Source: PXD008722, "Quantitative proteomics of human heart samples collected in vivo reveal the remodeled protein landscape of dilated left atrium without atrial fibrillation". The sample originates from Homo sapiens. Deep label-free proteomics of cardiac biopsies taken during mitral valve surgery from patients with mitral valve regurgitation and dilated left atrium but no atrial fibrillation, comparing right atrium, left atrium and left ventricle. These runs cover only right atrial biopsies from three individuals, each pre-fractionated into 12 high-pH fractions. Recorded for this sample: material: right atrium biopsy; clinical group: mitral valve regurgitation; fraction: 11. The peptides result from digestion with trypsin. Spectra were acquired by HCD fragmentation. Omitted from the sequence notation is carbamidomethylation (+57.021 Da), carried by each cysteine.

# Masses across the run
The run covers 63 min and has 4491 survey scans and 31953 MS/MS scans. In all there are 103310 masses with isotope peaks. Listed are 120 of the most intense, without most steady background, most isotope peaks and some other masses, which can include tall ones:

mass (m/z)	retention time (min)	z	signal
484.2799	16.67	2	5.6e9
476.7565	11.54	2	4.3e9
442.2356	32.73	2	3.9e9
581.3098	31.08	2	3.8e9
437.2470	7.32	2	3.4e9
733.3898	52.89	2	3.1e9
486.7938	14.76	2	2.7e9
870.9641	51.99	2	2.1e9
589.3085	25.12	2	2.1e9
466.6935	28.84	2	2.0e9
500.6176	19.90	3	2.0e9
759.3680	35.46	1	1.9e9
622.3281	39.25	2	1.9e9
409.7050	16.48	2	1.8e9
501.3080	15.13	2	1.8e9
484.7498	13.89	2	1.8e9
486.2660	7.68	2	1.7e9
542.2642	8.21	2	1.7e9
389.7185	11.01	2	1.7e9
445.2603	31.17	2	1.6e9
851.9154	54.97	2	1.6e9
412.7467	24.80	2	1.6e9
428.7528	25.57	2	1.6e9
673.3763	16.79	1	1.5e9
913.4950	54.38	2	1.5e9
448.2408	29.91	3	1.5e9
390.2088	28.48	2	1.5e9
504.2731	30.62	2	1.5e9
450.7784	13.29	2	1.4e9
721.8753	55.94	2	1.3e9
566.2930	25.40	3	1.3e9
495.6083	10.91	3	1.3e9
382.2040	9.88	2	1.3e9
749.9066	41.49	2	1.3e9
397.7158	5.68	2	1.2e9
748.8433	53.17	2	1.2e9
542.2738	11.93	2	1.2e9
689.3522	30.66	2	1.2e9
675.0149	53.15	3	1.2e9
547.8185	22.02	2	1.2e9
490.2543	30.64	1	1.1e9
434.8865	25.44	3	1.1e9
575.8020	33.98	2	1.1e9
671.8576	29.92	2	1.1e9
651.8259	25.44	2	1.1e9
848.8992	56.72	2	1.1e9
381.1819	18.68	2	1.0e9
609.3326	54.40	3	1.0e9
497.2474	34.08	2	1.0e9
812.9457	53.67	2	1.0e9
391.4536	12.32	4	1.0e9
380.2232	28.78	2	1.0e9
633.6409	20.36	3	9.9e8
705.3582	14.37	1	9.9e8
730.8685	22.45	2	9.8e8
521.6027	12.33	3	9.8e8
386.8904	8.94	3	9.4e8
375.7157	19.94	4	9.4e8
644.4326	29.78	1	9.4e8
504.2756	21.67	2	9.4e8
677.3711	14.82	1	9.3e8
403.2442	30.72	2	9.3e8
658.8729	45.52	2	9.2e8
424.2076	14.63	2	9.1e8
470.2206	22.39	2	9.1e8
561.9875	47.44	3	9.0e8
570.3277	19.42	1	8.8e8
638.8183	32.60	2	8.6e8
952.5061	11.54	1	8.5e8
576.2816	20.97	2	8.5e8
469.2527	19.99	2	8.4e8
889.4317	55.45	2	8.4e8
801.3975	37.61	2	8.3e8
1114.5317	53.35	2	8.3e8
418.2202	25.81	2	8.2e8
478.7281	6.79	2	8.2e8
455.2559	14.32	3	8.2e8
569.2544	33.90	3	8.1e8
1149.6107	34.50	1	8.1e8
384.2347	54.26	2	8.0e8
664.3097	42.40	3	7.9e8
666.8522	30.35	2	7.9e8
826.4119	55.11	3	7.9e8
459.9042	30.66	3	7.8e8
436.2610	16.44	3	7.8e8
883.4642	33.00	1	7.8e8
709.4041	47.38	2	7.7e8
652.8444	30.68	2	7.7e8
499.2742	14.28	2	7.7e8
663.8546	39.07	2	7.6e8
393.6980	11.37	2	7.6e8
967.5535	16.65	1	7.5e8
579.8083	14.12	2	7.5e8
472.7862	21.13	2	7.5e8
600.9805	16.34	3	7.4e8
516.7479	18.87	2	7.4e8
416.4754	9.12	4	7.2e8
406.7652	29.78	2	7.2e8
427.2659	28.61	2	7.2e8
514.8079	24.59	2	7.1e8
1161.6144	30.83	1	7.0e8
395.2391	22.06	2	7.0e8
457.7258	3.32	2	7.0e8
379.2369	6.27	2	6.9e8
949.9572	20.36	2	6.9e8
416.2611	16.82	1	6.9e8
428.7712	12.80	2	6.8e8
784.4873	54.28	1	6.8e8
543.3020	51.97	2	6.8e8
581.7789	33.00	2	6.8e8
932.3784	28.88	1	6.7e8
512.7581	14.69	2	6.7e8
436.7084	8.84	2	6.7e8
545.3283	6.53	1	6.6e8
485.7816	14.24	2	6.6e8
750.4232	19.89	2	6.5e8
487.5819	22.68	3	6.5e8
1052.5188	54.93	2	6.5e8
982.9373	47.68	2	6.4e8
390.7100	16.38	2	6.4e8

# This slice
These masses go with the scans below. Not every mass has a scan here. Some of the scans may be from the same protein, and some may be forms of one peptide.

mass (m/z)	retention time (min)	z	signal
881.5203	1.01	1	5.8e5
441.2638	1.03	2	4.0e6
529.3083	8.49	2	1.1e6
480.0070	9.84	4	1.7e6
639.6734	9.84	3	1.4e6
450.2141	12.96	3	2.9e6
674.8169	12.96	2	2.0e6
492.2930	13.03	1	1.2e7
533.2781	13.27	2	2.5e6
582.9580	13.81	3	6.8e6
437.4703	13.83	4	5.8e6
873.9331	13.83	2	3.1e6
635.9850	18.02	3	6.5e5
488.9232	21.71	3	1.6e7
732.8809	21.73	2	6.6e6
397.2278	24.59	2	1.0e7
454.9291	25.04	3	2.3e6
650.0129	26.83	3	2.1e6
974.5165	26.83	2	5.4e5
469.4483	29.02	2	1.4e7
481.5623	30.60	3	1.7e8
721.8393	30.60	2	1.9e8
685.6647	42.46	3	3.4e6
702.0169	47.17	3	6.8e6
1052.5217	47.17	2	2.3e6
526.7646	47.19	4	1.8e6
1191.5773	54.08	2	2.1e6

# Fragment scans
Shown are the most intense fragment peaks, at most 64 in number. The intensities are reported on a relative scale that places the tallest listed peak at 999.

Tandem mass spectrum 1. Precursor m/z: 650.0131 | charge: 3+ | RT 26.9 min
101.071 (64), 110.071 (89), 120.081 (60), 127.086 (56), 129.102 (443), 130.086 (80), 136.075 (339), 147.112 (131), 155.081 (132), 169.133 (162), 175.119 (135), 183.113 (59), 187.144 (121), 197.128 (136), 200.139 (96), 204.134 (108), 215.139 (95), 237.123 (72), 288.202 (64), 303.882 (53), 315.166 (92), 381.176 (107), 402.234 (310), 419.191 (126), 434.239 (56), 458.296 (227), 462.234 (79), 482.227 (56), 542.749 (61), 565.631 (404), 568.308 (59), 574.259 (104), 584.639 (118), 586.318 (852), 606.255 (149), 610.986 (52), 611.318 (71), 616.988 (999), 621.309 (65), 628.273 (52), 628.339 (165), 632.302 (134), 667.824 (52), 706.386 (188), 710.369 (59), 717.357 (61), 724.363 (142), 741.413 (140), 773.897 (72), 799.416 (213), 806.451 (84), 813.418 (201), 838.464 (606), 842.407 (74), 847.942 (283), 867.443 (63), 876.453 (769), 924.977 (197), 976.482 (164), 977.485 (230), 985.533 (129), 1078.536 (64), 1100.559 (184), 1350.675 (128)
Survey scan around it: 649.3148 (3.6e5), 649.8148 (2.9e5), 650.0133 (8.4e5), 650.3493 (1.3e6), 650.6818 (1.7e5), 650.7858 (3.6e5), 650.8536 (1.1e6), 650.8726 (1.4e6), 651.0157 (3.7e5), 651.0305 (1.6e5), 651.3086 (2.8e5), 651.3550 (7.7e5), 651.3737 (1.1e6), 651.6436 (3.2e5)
Suggested sequence: VPGPGEGQQRPSSVGLPTGK
Estimated probability: 90%
From: Isoform 2 of Diacylglycerol kinase zeta (DGKZ, Q13574-1)
Ions assigned: y19^3+ at 616.988; y18^2+ at 876.453; y1-18 at 129.102; y17^3+ at 565.631; y4 at 402.234; y17^2+ at 847.942; y16^2+ at 799.416; b17-18^2+ at 813.418; y19^2+ at 924.977; y14^2+ at 706.386; a2 at 169.133; y8-17 at 741.413; b2 at 197.128; y1 at 147.112; y18^3+ at 584.639; y2 at 204.134; y1-17 at 130.086; b16^2+ at 773.897; Imm-Q at 101.071; y18-18^2+ at 867.443; b15^2+ at 717.357

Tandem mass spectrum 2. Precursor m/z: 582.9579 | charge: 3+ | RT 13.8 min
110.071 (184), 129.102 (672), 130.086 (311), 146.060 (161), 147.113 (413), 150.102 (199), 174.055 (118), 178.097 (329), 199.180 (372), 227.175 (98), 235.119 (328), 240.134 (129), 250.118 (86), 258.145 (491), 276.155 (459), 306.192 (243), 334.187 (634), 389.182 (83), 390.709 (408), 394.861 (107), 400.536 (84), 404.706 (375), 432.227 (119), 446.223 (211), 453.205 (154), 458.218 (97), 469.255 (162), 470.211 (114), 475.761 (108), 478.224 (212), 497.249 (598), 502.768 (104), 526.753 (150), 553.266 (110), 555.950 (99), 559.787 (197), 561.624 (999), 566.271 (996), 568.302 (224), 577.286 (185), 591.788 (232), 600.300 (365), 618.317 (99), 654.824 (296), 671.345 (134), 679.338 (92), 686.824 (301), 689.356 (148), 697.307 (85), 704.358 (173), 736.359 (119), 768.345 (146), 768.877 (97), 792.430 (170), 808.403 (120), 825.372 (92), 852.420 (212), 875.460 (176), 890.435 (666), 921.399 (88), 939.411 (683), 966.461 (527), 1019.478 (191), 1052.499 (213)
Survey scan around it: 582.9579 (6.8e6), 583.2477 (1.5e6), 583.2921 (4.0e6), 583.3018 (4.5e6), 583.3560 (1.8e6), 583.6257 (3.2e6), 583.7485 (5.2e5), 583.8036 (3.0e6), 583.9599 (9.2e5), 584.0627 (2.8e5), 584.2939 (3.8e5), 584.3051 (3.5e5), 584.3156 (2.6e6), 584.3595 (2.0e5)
Suggested sequence: RKEQEHM[Oxidation]INW[Trp->Kynurenin]VEK
Estimated probability: 90%
From: ATP synthase peripheral stalk subunit b, mitochondrial (ATP5PB, P24539)
Ions assigned: p-64^3+ at 561.624; y1-18 at 129.102; y2-18 at 258.145; y2 at 276.155; y1 at 147.113; b6^2+ at 404.706; y1-17 at 130.086; b10^2+ at 686.824; b9^2+ at 591.788; b7^2+ at 478.224; p-17^3+ at 577.286; Imm-H at 110.071; y7-64 at 875.460; y6 at 792.430; b5 at 671.345; b6 at 808.403; b11^2+ at 736.359; y5 at 679.338

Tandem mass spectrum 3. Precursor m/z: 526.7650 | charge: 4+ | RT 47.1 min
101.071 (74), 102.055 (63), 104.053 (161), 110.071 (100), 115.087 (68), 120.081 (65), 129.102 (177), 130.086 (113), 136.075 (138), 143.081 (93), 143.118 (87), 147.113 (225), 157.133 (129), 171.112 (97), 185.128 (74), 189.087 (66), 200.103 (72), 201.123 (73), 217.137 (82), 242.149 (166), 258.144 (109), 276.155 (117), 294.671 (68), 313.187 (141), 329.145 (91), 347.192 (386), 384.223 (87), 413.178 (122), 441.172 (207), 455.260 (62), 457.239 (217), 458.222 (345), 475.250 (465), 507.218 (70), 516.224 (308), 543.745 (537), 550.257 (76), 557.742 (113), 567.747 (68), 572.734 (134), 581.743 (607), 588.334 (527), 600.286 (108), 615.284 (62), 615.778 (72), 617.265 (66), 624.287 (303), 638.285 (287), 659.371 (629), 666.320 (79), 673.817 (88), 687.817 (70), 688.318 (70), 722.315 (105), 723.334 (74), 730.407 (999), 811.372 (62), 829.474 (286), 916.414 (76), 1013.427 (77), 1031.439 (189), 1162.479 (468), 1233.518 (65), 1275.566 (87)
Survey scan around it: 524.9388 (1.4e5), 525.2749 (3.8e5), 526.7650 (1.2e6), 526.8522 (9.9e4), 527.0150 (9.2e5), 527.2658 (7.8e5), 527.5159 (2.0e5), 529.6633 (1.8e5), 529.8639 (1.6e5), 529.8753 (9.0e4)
Suggested sequence: STDHPKYSDMIVAAIQAEK
Estimated probability: 99%
From: Histone H1.0 (H1-0, P07305)
Ions assigned: y7 at 730.407; y6 at 659.371; b10^2+ at 581.743; y5 at 588.334; b10 at 1162.479; y4 at 475.250; y3 at 347.192; y4-17 at 458.222; b9^2+ at 516.224; b11^2+ at 638.285; y8 at 829.474; y1 at 147.113; y4-18 at 457.239; b4 at 441.172; b9 at 1031.439; y1-18 at 129.102; int. IQ at 242.149; Imm-M at 104.053; int. AIQ at 313.187; Imm-Y at 136.075; b10-18^2+ at 572.734; int. AI-28 at 157.133; a4 at 413.178; y2 at 276.155; y1-17 at 130.086; y2-18 at 258.144; int. PKYSDM at 722.315; Imm-H at 110.071; int. VA at 171.112; int. AA at 143.081; int. QAE at 329.145; b11 at 1275.566; int. VA-28 at 143.118; int. AAIQ at 384.223; b6 at 666.320; b9-18 at 1013.427; b8 at 916.414; int. AI at 185.128; Imm-Q at 101.071; b13^2+ at 723.334; int. QA at 200.103; b12^2+ M+1 at 688.318; b9-18^2+ at 507.218; b12^2+ at 687.817; y5^2+ at 294.671; int. AA-28 at 115.087; b2 at 189.087; Imm-E at 102.055; b7-18 at 811.372

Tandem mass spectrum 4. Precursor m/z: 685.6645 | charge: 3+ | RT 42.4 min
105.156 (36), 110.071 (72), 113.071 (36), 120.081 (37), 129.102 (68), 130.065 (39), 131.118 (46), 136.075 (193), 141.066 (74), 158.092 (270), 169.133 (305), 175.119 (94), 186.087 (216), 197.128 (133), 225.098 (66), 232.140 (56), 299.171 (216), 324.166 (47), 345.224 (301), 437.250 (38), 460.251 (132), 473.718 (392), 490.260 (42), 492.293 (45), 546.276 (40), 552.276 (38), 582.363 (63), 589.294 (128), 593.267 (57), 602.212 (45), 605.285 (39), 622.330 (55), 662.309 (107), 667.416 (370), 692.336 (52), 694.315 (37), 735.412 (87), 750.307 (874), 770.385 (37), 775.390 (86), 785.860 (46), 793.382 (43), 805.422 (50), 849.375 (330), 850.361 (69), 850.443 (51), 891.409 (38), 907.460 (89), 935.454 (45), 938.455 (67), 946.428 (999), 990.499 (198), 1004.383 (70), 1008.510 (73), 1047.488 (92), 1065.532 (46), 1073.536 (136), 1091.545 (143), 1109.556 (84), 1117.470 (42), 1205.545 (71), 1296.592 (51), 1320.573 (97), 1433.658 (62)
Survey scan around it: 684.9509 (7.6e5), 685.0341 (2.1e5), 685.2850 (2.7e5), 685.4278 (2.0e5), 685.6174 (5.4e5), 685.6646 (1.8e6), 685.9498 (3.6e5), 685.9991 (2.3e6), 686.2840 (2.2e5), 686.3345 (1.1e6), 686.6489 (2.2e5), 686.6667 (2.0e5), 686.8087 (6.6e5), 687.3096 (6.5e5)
Suggested sequence: not identified

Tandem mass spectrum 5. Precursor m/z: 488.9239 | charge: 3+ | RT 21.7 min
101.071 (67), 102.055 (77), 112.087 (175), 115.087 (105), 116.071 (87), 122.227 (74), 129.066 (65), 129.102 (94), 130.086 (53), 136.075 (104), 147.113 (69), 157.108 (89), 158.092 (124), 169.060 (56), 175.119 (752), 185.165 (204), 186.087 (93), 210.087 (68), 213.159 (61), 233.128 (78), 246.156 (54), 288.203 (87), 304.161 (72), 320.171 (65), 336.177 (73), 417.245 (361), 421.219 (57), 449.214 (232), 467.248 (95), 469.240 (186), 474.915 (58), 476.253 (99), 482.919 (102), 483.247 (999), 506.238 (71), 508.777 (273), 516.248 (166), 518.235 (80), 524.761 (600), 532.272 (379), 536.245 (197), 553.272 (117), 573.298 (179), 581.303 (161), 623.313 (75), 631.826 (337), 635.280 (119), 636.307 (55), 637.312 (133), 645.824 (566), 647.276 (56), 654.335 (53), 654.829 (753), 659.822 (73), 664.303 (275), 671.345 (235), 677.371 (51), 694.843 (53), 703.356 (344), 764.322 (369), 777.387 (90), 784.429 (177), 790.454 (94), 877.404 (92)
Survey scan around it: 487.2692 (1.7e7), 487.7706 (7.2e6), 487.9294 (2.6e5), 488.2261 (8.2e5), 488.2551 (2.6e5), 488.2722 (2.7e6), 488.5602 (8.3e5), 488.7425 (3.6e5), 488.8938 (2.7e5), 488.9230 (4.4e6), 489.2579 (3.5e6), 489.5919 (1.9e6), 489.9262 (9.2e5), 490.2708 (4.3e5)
Suggested sequence: RYESQLRDLER
Estimated probability: 99%
From: Prefoldin subunit 6 (PFDN6, O15212)
Ions assigned: p-17^3+ at 483.247; y10^2+ at 654.829; y1 at 175.119; b8^2+ at 524.761; b10^2+ at 645.824; y4 at 532.272; y3 at 417.245; b5 at 664.303; y8^2+ at 508.777; y5-17 at 671.345; b3 at 449.214; b4 at 536.245; y9^2+ at 573.298; y6-17 at 784.429; Imm-R-17 at 112.087; b8-17^2+ at 516.248; b9^2+ at 581.303; b10-17^2+ at 637.312; y1-17 at 158.092; Imm-Y at 136.075; p-18^3+ at 482.919; b7^2+ at 467.248; b6 at 777.387; y1-18 at 157.108; b4-18 at 518.235; Imm-E at 102.055; y5-17^2+ at 336.177; y2 at 304.161; Imm-Q at 101.071; b2 at 320.171; a3 at 421.219; b5-17 at 647.276; a5 at 636.307

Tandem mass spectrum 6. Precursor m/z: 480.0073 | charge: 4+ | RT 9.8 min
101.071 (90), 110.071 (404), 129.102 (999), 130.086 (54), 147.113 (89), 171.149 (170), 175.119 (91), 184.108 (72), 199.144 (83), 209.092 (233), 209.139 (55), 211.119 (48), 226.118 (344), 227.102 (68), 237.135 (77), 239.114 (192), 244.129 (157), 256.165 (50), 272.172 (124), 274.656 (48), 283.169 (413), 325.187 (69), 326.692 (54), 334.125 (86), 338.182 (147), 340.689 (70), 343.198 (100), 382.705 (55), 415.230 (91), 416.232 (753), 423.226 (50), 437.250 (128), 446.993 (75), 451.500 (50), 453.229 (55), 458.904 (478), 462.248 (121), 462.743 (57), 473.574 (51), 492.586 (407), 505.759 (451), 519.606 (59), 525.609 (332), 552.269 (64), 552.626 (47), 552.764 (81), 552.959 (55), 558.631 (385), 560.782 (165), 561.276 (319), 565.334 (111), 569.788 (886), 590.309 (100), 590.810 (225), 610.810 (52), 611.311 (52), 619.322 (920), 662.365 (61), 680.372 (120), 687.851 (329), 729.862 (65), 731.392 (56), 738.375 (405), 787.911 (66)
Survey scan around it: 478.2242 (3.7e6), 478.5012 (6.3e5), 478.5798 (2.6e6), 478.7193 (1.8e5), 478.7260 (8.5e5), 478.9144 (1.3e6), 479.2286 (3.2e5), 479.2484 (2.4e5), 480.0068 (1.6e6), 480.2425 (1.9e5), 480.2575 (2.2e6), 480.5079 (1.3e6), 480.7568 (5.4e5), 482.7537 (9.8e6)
Suggested sequence: DKVVTHVQSGTAEHRPR
Estimated probability: 99%
From: Protein TANC1 (TANC1, Q9C0D5)
Ions assigned: y11^2+ at 619.322; y10^2+ at 569.788; y12^3+ at 458.904; y9^2+ at 505.759; y4^2+ at 283.169; y13^3+ at 492.586; y13^2+ at 738.375; Imm-H at 110.071; y15^3+ at 558.631; b2-18 at 226.118; y14^3+ at 525.609; y12^2+ at 687.851; y10-17^2+ at 561.276; int. TH at 239.114; int. VV-28 at 171.149; y10-18^2+ at 560.782; b2 at 244.129; int. VTH at 338.182; int. VVTH at 437.250; y2 at 272.172; y8^2+ at 462.248; b6 at 680.372; y4 at 565.334; b3 at 343.198; y1 at 175.119; Imm-Q at 101.071; int. VV at 199.144; int. HV at 237.135; b6^2+ at 340.689; b3-18 at 325.187; b2-17 at 227.102; y14^2+ at 787.911; y13-17^2+ at 729.862; b6-18 at 662.365; int. HV-28 at 209.139; y11-17^2+ M+1 at 611.311; y11-17^2+ at 610.810; int. TH-28 at 211.119; y4-17^2+ at 274.656

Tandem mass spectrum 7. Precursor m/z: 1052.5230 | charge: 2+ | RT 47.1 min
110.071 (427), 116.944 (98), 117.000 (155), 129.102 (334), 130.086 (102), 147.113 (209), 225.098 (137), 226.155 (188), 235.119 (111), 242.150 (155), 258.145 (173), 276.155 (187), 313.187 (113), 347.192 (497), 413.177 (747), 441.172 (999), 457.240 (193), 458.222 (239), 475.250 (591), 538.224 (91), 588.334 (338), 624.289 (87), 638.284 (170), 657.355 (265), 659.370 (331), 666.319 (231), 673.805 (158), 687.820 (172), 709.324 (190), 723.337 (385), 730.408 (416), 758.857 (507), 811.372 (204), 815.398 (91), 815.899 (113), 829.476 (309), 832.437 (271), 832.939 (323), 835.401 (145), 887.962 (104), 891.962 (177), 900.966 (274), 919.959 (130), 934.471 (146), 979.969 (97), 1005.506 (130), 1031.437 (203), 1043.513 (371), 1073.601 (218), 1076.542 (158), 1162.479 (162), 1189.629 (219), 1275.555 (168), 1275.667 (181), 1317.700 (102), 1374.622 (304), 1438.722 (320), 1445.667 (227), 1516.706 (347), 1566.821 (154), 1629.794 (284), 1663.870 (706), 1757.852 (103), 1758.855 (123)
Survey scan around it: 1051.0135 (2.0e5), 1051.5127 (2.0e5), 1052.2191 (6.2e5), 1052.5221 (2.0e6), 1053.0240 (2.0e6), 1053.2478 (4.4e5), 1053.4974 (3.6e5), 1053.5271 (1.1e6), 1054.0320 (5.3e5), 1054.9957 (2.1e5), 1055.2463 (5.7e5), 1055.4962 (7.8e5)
Same neutral mass as scan 3, at another charge and at about the same time. Shared peaks include that scan's y1, y2, y3, y4, y5, y6, y7 and y8.
Suggested sequence: STDHPKYSDMIVAAIQAEK
Estimated probability: 99%
From: Histone H1.0 (H1-0, P07305)
Ions assigned: b4 at 441.172; a4 at 413.177; y15 at 1663.870; y4 at 475.250; b14^2+ at 758.857; y3 at 347.192; Imm-H at 110.071; y7 at 730.408; b13^2+ at 723.337; p-18^2+ at 1043.513; b14 at 1516.706; y5 at 588.334; y1-18 at 129.102; y6 at 659.370; y15^2+ M+1 at 832.939; y13 at 1438.722; y8 at 829.476; b12 at 1374.622; b15 at 1629.794; y16^2+ at 900.966; y15^2+ at 832.437; y4-17 at 458.222; b6 at 666.319; b13 at 1445.667; y10 at 1073.601; y1 at 147.113; b7-18 at 811.372; b9 at 1031.437; y4-18 at 457.240; int. PK at 226.155; y2 at 276.155; y12 at 1275.667; y16-18^2+ at 891.962; y2-18 at 258.145; b12^2+ at 687.820; b11^2+ at 638.284; b11 at 1275.555; b10 at 1162.479; int. IQ at 242.150; y14 at 1566.821; b16 M+1 at 1758.855; int. AIQ at 313.187; b15^2+ M+1 at 815.899; int. HP at 235.119; b16 at 1757.852; y1-17 at 130.086; b15^2+ at 815.398; b5 at 538.224

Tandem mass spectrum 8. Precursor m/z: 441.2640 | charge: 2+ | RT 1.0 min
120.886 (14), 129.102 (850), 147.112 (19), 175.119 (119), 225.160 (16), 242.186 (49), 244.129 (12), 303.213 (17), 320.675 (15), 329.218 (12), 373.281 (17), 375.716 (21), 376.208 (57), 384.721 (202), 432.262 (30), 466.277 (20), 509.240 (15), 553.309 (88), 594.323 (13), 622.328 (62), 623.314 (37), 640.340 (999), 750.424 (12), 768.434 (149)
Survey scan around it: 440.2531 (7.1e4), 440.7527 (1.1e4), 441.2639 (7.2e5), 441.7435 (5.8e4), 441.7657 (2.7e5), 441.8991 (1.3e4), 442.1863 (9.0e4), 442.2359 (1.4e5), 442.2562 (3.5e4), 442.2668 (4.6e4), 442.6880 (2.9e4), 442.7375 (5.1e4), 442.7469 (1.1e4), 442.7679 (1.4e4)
Suggested sequence: IKSSYKR
Estimated probability: 99%
From: Non-selective voltage-gated ion channel VDAC2 (VDAC2, P45880)
Ions assigned: y5 at 640.340; y6^2+ at 384.721; y6 at 768.434; y1 at 175.119; y4 at 553.309; y5-18 at 622.328; y6-17^2+ at 376.208; b2 at 242.186; y5-17 at 623.314; p-18^2+ at 432.262; y6-18^2+ at 375.716; y3 at 466.277; y2 at 303.213; b2-17 at 225.160; y5^2+ at 320.675; b3 at 329.218; y6-18 at 750.424

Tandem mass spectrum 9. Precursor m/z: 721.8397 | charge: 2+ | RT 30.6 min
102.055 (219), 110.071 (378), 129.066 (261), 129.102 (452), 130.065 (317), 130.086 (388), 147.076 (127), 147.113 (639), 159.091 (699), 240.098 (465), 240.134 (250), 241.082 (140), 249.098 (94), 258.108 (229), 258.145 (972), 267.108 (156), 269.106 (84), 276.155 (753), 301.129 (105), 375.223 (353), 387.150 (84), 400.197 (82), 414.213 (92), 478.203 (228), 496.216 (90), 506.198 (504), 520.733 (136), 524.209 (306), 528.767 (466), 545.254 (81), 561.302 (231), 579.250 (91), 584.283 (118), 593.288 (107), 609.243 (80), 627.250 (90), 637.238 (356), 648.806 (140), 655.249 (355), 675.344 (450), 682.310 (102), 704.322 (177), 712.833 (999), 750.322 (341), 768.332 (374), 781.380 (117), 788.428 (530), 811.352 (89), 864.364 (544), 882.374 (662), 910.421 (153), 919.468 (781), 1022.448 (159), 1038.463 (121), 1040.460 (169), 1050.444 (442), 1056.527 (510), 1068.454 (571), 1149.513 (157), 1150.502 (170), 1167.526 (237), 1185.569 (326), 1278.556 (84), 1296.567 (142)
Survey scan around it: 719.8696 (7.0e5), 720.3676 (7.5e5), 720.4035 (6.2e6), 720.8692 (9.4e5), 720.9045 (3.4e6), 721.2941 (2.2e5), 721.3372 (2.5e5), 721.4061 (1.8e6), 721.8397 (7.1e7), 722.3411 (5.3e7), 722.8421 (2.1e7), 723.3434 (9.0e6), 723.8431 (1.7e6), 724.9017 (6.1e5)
Suggested sequence: EQEHMINWVEK
Estimated probability: 99%
From: ATP synthase peripheral stalk subunit b, mitochondrial (ATP5PB, P24539)
Ions assigned: p-18^2+ at 712.833; y2-18 at 258.145; y7 at 919.468; y2 at 276.155; Imm-W at 159.091; b7 at 882.374; y1 at 147.113; b8 at 1068.454; b7-18 at 864.364; y6 at 788.428; y8 at 1056.527; b4-18 at 506.198; y8^2+ at 528.767; b2-18 at 240.098; y1-18 at 129.102; y5 at 675.344; b8-18 at 1050.444; y1-17 at 130.086; Imm-H at 110.071; b6 at 768.332; b5-18 at 637.238; b5 at 655.249; y3 at 375.223; b6-18 at 750.322; y9 at 1185.569; b4 at 524.209; b9 at 1167.526; y4 at 561.302; b2 at 258.108; a1 at 102.055; b9-17 at 1150.502; a8 at 1040.460; b9-18 at 1149.513; int. EH at 267.108; b10 at 1296.567; b2-17 at 241.082; y10-17^2+ at 648.806; y9-18^2+ at 584.283; y9^2+ at 593.288; int. NW at 301.129; int. EH-18 at 249.098; int. INW at 414.213; a5 at 627.250; a4 at 496.216; int. HM at 269.106; b10-18 at 1278.556; b3 at 387.150; int. NWV at 400.197; int. MINW at 545.254

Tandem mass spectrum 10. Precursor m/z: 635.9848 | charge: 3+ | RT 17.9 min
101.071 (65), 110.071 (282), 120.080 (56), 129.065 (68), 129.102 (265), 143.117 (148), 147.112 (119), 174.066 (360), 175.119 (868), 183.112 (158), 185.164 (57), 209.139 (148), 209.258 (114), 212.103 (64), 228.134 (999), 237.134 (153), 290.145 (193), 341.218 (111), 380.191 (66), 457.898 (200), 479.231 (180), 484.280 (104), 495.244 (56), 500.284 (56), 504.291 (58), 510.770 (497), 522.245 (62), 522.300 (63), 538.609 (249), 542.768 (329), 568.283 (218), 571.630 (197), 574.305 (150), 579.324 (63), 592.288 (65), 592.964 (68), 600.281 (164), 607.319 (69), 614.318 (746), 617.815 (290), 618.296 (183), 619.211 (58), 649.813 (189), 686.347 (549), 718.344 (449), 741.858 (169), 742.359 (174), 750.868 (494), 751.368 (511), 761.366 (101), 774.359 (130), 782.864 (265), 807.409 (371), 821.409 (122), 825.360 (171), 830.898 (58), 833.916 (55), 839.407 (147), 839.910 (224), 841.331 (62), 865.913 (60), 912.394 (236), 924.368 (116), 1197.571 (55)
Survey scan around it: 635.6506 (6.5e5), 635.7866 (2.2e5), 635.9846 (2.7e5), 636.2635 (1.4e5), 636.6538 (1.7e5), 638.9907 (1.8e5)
Suggested sequence: GAVIEHVDHSGM[Oxidation]RPLDR selected as M+1
Estimated probability: 95%
From: Protein TANC1 (TANC1, Q9C0D5)
Ions assigned: b3 at 228.134; y1 at 175.119; p-64^3+ at 614.318; y12-64^2+ at 686.347; y13-64^2+ M+1 at 751.368; y9-64^2+ at 510.770; y13-64^2+ at 750.868; y12^2+ at 718.344; y14-64^2+ at 807.409; y9^2+ at 542.768; y11-64^2+ at 617.815; Imm-H at 110.071; y13^2+ at 782.864; y14^2+ M+1 at 839.910; y10-64^2+ at 568.283; y2 at 290.145; y11^2+ at 649.813; y10^2+ at 600.281; y14^2+ at 839.407; y13-17^2+ at 774.359; b8 at 821.409; b4 at 341.218; b6 at 607.319; b2 at 129.065; y15^3+ at 592.964; int. IEH at 380.191; a2 at 101.071; a6 at 579.324; b16^2+ at 865.913; y14-17^2+ at 830.898; y4 at 500.284

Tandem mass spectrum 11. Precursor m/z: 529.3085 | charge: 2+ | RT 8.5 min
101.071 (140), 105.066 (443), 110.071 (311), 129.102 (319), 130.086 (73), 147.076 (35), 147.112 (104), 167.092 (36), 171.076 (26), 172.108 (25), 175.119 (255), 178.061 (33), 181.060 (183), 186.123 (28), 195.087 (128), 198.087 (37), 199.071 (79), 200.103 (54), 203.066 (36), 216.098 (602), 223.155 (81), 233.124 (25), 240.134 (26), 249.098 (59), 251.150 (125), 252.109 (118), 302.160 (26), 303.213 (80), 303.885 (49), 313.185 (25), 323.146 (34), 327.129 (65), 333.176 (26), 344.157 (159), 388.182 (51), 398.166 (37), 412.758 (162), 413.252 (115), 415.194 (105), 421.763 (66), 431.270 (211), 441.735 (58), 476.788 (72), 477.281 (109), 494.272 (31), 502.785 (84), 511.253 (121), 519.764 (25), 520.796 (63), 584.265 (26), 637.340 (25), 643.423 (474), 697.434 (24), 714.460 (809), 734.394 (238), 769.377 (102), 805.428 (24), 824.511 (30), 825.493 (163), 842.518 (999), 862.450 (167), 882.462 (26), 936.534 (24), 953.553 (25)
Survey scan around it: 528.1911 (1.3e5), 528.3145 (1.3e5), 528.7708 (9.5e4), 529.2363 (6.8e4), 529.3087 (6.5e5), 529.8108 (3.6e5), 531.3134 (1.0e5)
Suggested sequence: SQQALVQKR
Estimated probability: 99%
From: ATP synthase peripheral stalk subunit b, mitochondrial (ATP5PB, P24539)
Ions assigned: y7 at 842.518; y6 at 714.460; b2 at 216.098; y5 at 643.423; y1 at 175.119; y3 at 431.270; y7-17 at 825.493; b3 at 344.157; Imm-Q at 101.071; b5-17 at 511.253; y7-17^2+ at 413.252; y8-17^2+ at 477.281; b4 at 415.194; y2 at 303.213; b2-17 at 199.071; y7^2+ at 421.763; b3-17 at 327.129; p-17^2+ at 520.796; int. QA at 200.103; b2-18 at 198.087; b4-17 at 398.166; int. QAL at 313.185; int. QA-28 at 172.108; y8-17 at 953.553; y6-17 at 697.434

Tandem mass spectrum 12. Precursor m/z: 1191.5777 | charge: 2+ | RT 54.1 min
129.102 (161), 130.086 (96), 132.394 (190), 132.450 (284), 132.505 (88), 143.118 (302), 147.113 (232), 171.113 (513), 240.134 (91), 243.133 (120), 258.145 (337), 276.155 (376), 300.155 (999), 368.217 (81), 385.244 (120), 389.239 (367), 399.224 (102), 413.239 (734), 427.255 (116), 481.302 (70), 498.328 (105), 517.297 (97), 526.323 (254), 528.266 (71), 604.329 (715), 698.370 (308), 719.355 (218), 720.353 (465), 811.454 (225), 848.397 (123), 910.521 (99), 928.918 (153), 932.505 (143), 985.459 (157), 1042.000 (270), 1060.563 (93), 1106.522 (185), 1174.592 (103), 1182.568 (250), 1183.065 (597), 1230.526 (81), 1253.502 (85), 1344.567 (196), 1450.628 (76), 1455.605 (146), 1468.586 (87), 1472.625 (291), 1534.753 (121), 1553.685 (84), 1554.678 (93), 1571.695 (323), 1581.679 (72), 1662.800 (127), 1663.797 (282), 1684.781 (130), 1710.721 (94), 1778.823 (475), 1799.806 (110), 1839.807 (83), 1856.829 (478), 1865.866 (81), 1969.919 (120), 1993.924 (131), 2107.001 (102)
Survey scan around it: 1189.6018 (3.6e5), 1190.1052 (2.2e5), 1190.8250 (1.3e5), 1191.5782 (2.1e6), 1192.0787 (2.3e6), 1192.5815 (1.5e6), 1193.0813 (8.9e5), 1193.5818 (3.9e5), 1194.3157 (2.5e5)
Suggested sequence: not identified

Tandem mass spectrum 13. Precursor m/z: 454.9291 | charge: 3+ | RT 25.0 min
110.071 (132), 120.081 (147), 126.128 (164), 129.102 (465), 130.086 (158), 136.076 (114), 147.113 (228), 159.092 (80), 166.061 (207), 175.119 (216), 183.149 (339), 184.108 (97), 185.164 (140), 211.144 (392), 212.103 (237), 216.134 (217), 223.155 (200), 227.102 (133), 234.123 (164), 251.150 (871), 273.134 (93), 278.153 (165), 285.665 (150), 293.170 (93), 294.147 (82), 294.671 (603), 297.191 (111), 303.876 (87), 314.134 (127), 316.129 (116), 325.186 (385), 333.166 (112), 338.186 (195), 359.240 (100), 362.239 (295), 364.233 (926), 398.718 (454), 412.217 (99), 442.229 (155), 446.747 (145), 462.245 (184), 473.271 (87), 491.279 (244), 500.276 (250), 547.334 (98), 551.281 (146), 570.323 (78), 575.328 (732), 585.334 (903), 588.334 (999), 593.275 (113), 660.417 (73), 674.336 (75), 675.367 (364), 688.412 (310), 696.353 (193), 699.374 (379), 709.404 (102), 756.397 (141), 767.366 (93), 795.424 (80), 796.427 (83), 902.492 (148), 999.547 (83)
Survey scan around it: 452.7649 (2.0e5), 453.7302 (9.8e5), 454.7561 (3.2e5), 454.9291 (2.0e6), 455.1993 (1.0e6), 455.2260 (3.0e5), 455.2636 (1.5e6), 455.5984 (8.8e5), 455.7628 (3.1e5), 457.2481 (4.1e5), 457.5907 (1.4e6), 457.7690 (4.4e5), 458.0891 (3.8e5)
Suggested sequence: IHIPGGLSPESKK
Estimated probability: 99%
From: Selenocysteine-specific elongation factor (EEFSEC, P57772)
Ions assigned: y5 at 588.334; b3 at 364.233; b2 at 251.150; b6 at 575.328; y5^2+ at 294.671; y1-18 at 129.102; int. IP at 211.144; int. IPGG at 325.186; y6 at 675.367; int. IP-28 at 183.149; b7 at 688.412; y3 at 362.239; y10^2+ at 500.276; y4 at 491.279; int. PGG at 212.103; y1 at 147.113; int. SK at 216.134; a2 at 223.155; y6^2+ at 338.186; y1-17 at 130.086; int. PESK at 442.229; y5-18^2+ at 285.665; y9 at 902.492; int. PE at 227.102; Imm-H at 110.071; int. SPE at 314.134; int. PGGLS at 412.217; a6 at 547.334; y4-18 at 473.271; y10 at 999.547; y5-18 at 570.323; a7 at 660.417

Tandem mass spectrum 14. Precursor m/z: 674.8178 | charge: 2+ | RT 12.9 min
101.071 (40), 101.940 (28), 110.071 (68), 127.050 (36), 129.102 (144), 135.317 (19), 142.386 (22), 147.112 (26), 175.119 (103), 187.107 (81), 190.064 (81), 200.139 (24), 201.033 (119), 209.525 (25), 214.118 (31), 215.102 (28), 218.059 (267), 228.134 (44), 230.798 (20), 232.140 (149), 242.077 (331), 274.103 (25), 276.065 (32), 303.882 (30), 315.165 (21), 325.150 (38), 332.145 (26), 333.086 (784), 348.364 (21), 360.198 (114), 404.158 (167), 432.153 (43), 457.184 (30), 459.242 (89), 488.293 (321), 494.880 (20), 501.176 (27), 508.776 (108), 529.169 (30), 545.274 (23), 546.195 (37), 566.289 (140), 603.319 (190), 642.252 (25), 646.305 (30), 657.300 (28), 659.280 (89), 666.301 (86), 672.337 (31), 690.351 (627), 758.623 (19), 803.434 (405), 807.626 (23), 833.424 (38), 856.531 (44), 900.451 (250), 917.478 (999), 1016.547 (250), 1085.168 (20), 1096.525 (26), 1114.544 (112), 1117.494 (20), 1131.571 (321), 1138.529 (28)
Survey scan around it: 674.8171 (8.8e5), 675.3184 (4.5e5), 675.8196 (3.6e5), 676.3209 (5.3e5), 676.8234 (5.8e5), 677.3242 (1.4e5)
Suggested sequence: GCDVNLSDKQGR
Estimated probability: 99%
From: Protein TANC1 (TANC1, Q9C0D5)
Ions assigned: y8 at 917.478; b3 at 333.086; y6 at 690.351; y7 at 803.434; y4 at 488.293; y10 at 1131.571; b2 at 218.059; y9 at 1016.547; y8-17 at 900.451; y5 at 603.319; a4 at 404.158; y2 at 232.140; y10^2+ at 566.289; y3 at 360.198; y10-17 at 1114.544; y9^2+ at 508.776; y1 at 175.119; y8^2+ at 459.242; b6 at 659.280; p-17^2+ at 666.301; a2 at 190.064; int. DV-28 at 187.107; int. NL at 228.134; b4 at 432.153; Imm-Q at 101.071; b5 at 546.195; int. CD at 276.065; int. VN at 214.118; y6-18 at 672.337; y11^2+ at 646.305; b5-17 at 529.169; int. DV at 215.102; b6-17 at 642.252; int. NL-28 at 200.139; int. NLS at 315.165; b10 at 1117.494

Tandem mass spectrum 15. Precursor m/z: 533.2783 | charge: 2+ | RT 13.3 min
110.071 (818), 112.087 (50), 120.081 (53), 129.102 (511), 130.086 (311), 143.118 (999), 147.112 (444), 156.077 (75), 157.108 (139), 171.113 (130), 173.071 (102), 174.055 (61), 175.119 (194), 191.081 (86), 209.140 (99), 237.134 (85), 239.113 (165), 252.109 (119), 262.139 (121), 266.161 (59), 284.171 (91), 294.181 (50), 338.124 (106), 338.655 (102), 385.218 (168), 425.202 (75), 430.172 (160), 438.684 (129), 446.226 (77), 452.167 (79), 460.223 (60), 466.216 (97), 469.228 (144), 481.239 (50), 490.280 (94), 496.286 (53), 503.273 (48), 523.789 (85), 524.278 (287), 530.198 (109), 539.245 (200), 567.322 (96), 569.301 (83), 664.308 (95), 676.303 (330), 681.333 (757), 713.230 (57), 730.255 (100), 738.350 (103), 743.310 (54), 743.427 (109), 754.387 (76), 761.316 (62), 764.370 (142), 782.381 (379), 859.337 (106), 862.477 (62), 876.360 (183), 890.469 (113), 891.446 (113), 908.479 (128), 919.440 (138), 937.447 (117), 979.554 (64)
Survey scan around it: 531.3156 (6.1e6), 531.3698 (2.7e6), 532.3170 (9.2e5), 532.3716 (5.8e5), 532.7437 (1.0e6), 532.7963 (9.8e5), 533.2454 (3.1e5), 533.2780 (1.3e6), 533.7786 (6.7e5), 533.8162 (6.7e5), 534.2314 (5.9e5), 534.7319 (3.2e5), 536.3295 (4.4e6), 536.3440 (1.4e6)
Suggested sequence: RYVFDTHK
Estimated probability: 90%
From: Selenocysteine-specific elongation factor (EEFSEC, P57772)
Ions assigned: Imm-H at 110.071; b5 at 681.333; y1-18 at 129.102; y1 at 147.112; b6 at 782.381; y1-17 at 130.086; y3 at 385.218; b6-18 at 764.370; b7 at 919.440; a7 at 891.446; b5-17 at 664.308; y2 at 284.171; a6 at 754.387; b7^2+ at 460.223; y2-18 at 266.161; Imm-F at 120.081; Imm-R-17 at 112.087

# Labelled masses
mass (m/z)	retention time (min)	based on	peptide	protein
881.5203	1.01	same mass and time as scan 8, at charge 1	IKSSYKR	VDAC2
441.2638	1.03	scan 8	IKSSYKR	VDAC2
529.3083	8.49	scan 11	SQQALVQKR	ATP5PB
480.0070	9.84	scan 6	DKVVTHVQSGTAEHRPR	TANC1
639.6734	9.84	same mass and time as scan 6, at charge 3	DKVVTHVQSGTAEHRPR	TANC1
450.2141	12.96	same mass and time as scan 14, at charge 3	GCDVNLSDKQGR	TANC1
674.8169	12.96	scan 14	GCDVNLSDKQGR	TANC1
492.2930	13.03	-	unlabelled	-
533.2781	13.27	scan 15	RYVFDTHK	EEFSEC
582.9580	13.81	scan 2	RKEQEHM[Oxidation]INW[Trp->Kynurenin]VEK	ATP5PB
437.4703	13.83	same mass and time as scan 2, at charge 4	RKEQEHM[Oxidation]INW[Trp->Kynurenin]VEK	ATP5PB
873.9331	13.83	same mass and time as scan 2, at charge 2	RKEQEHM[Oxidation]INW[Trp->Kynurenin]VEK	ATP5PB
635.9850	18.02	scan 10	GAVIEHVDHSGM[Oxidation]RPLDR selected as M+1	TANC1
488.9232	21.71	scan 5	RYESQLRDLER	PFDN6
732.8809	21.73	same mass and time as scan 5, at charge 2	RYESQLRDLER	PFDN6
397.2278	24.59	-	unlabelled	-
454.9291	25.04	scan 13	IHIPGGLSPESKK	EEFSEC
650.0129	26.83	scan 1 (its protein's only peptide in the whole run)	VPGPGEGQQRPSSVGLPTGK	DGKZ (rests on one peptide)
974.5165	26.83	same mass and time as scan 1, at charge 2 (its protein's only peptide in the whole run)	VPGPGEGQQRPSSVGLPTGK	DGKZ (rests on one peptide)
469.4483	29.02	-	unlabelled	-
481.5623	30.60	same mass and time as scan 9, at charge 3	EQEHMINWVEK	ATP5PB
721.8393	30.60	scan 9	EQEHMINWVEK	ATP5PB
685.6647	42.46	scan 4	unlabelled	-
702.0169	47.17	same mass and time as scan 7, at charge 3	STDHPKYSDMIVAAIQAEK	H1-0
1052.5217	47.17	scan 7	STDHPKYSDMIVAAIQAEK	H1-0
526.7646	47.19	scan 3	STDHPKYSDMIVAAIQAEK	H1-0
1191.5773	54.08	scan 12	unlabelled	-

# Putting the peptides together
- Scans 2, 9 and 11: 3 peptides of ATP synthase peripheral stalk subunit b, mitochondrial (ATP5PB, P24539). These scans cover residues 155-163 and 209-221 of its 256 residues.
- Scans 6, 10 and 14: 3 peptides of Protein TANC1 (TANC1, Q9C0D5). These scans cover residues 1135-1146, 1234-1250 and 1703-1719 of its 1861 residues.
- Scans 13 and 15: 2 peptides of Selenocysteine-specific elongation factor (EEFSEC, P57772). These scans cover residues 530-542 and 583-590 of its 596 residues.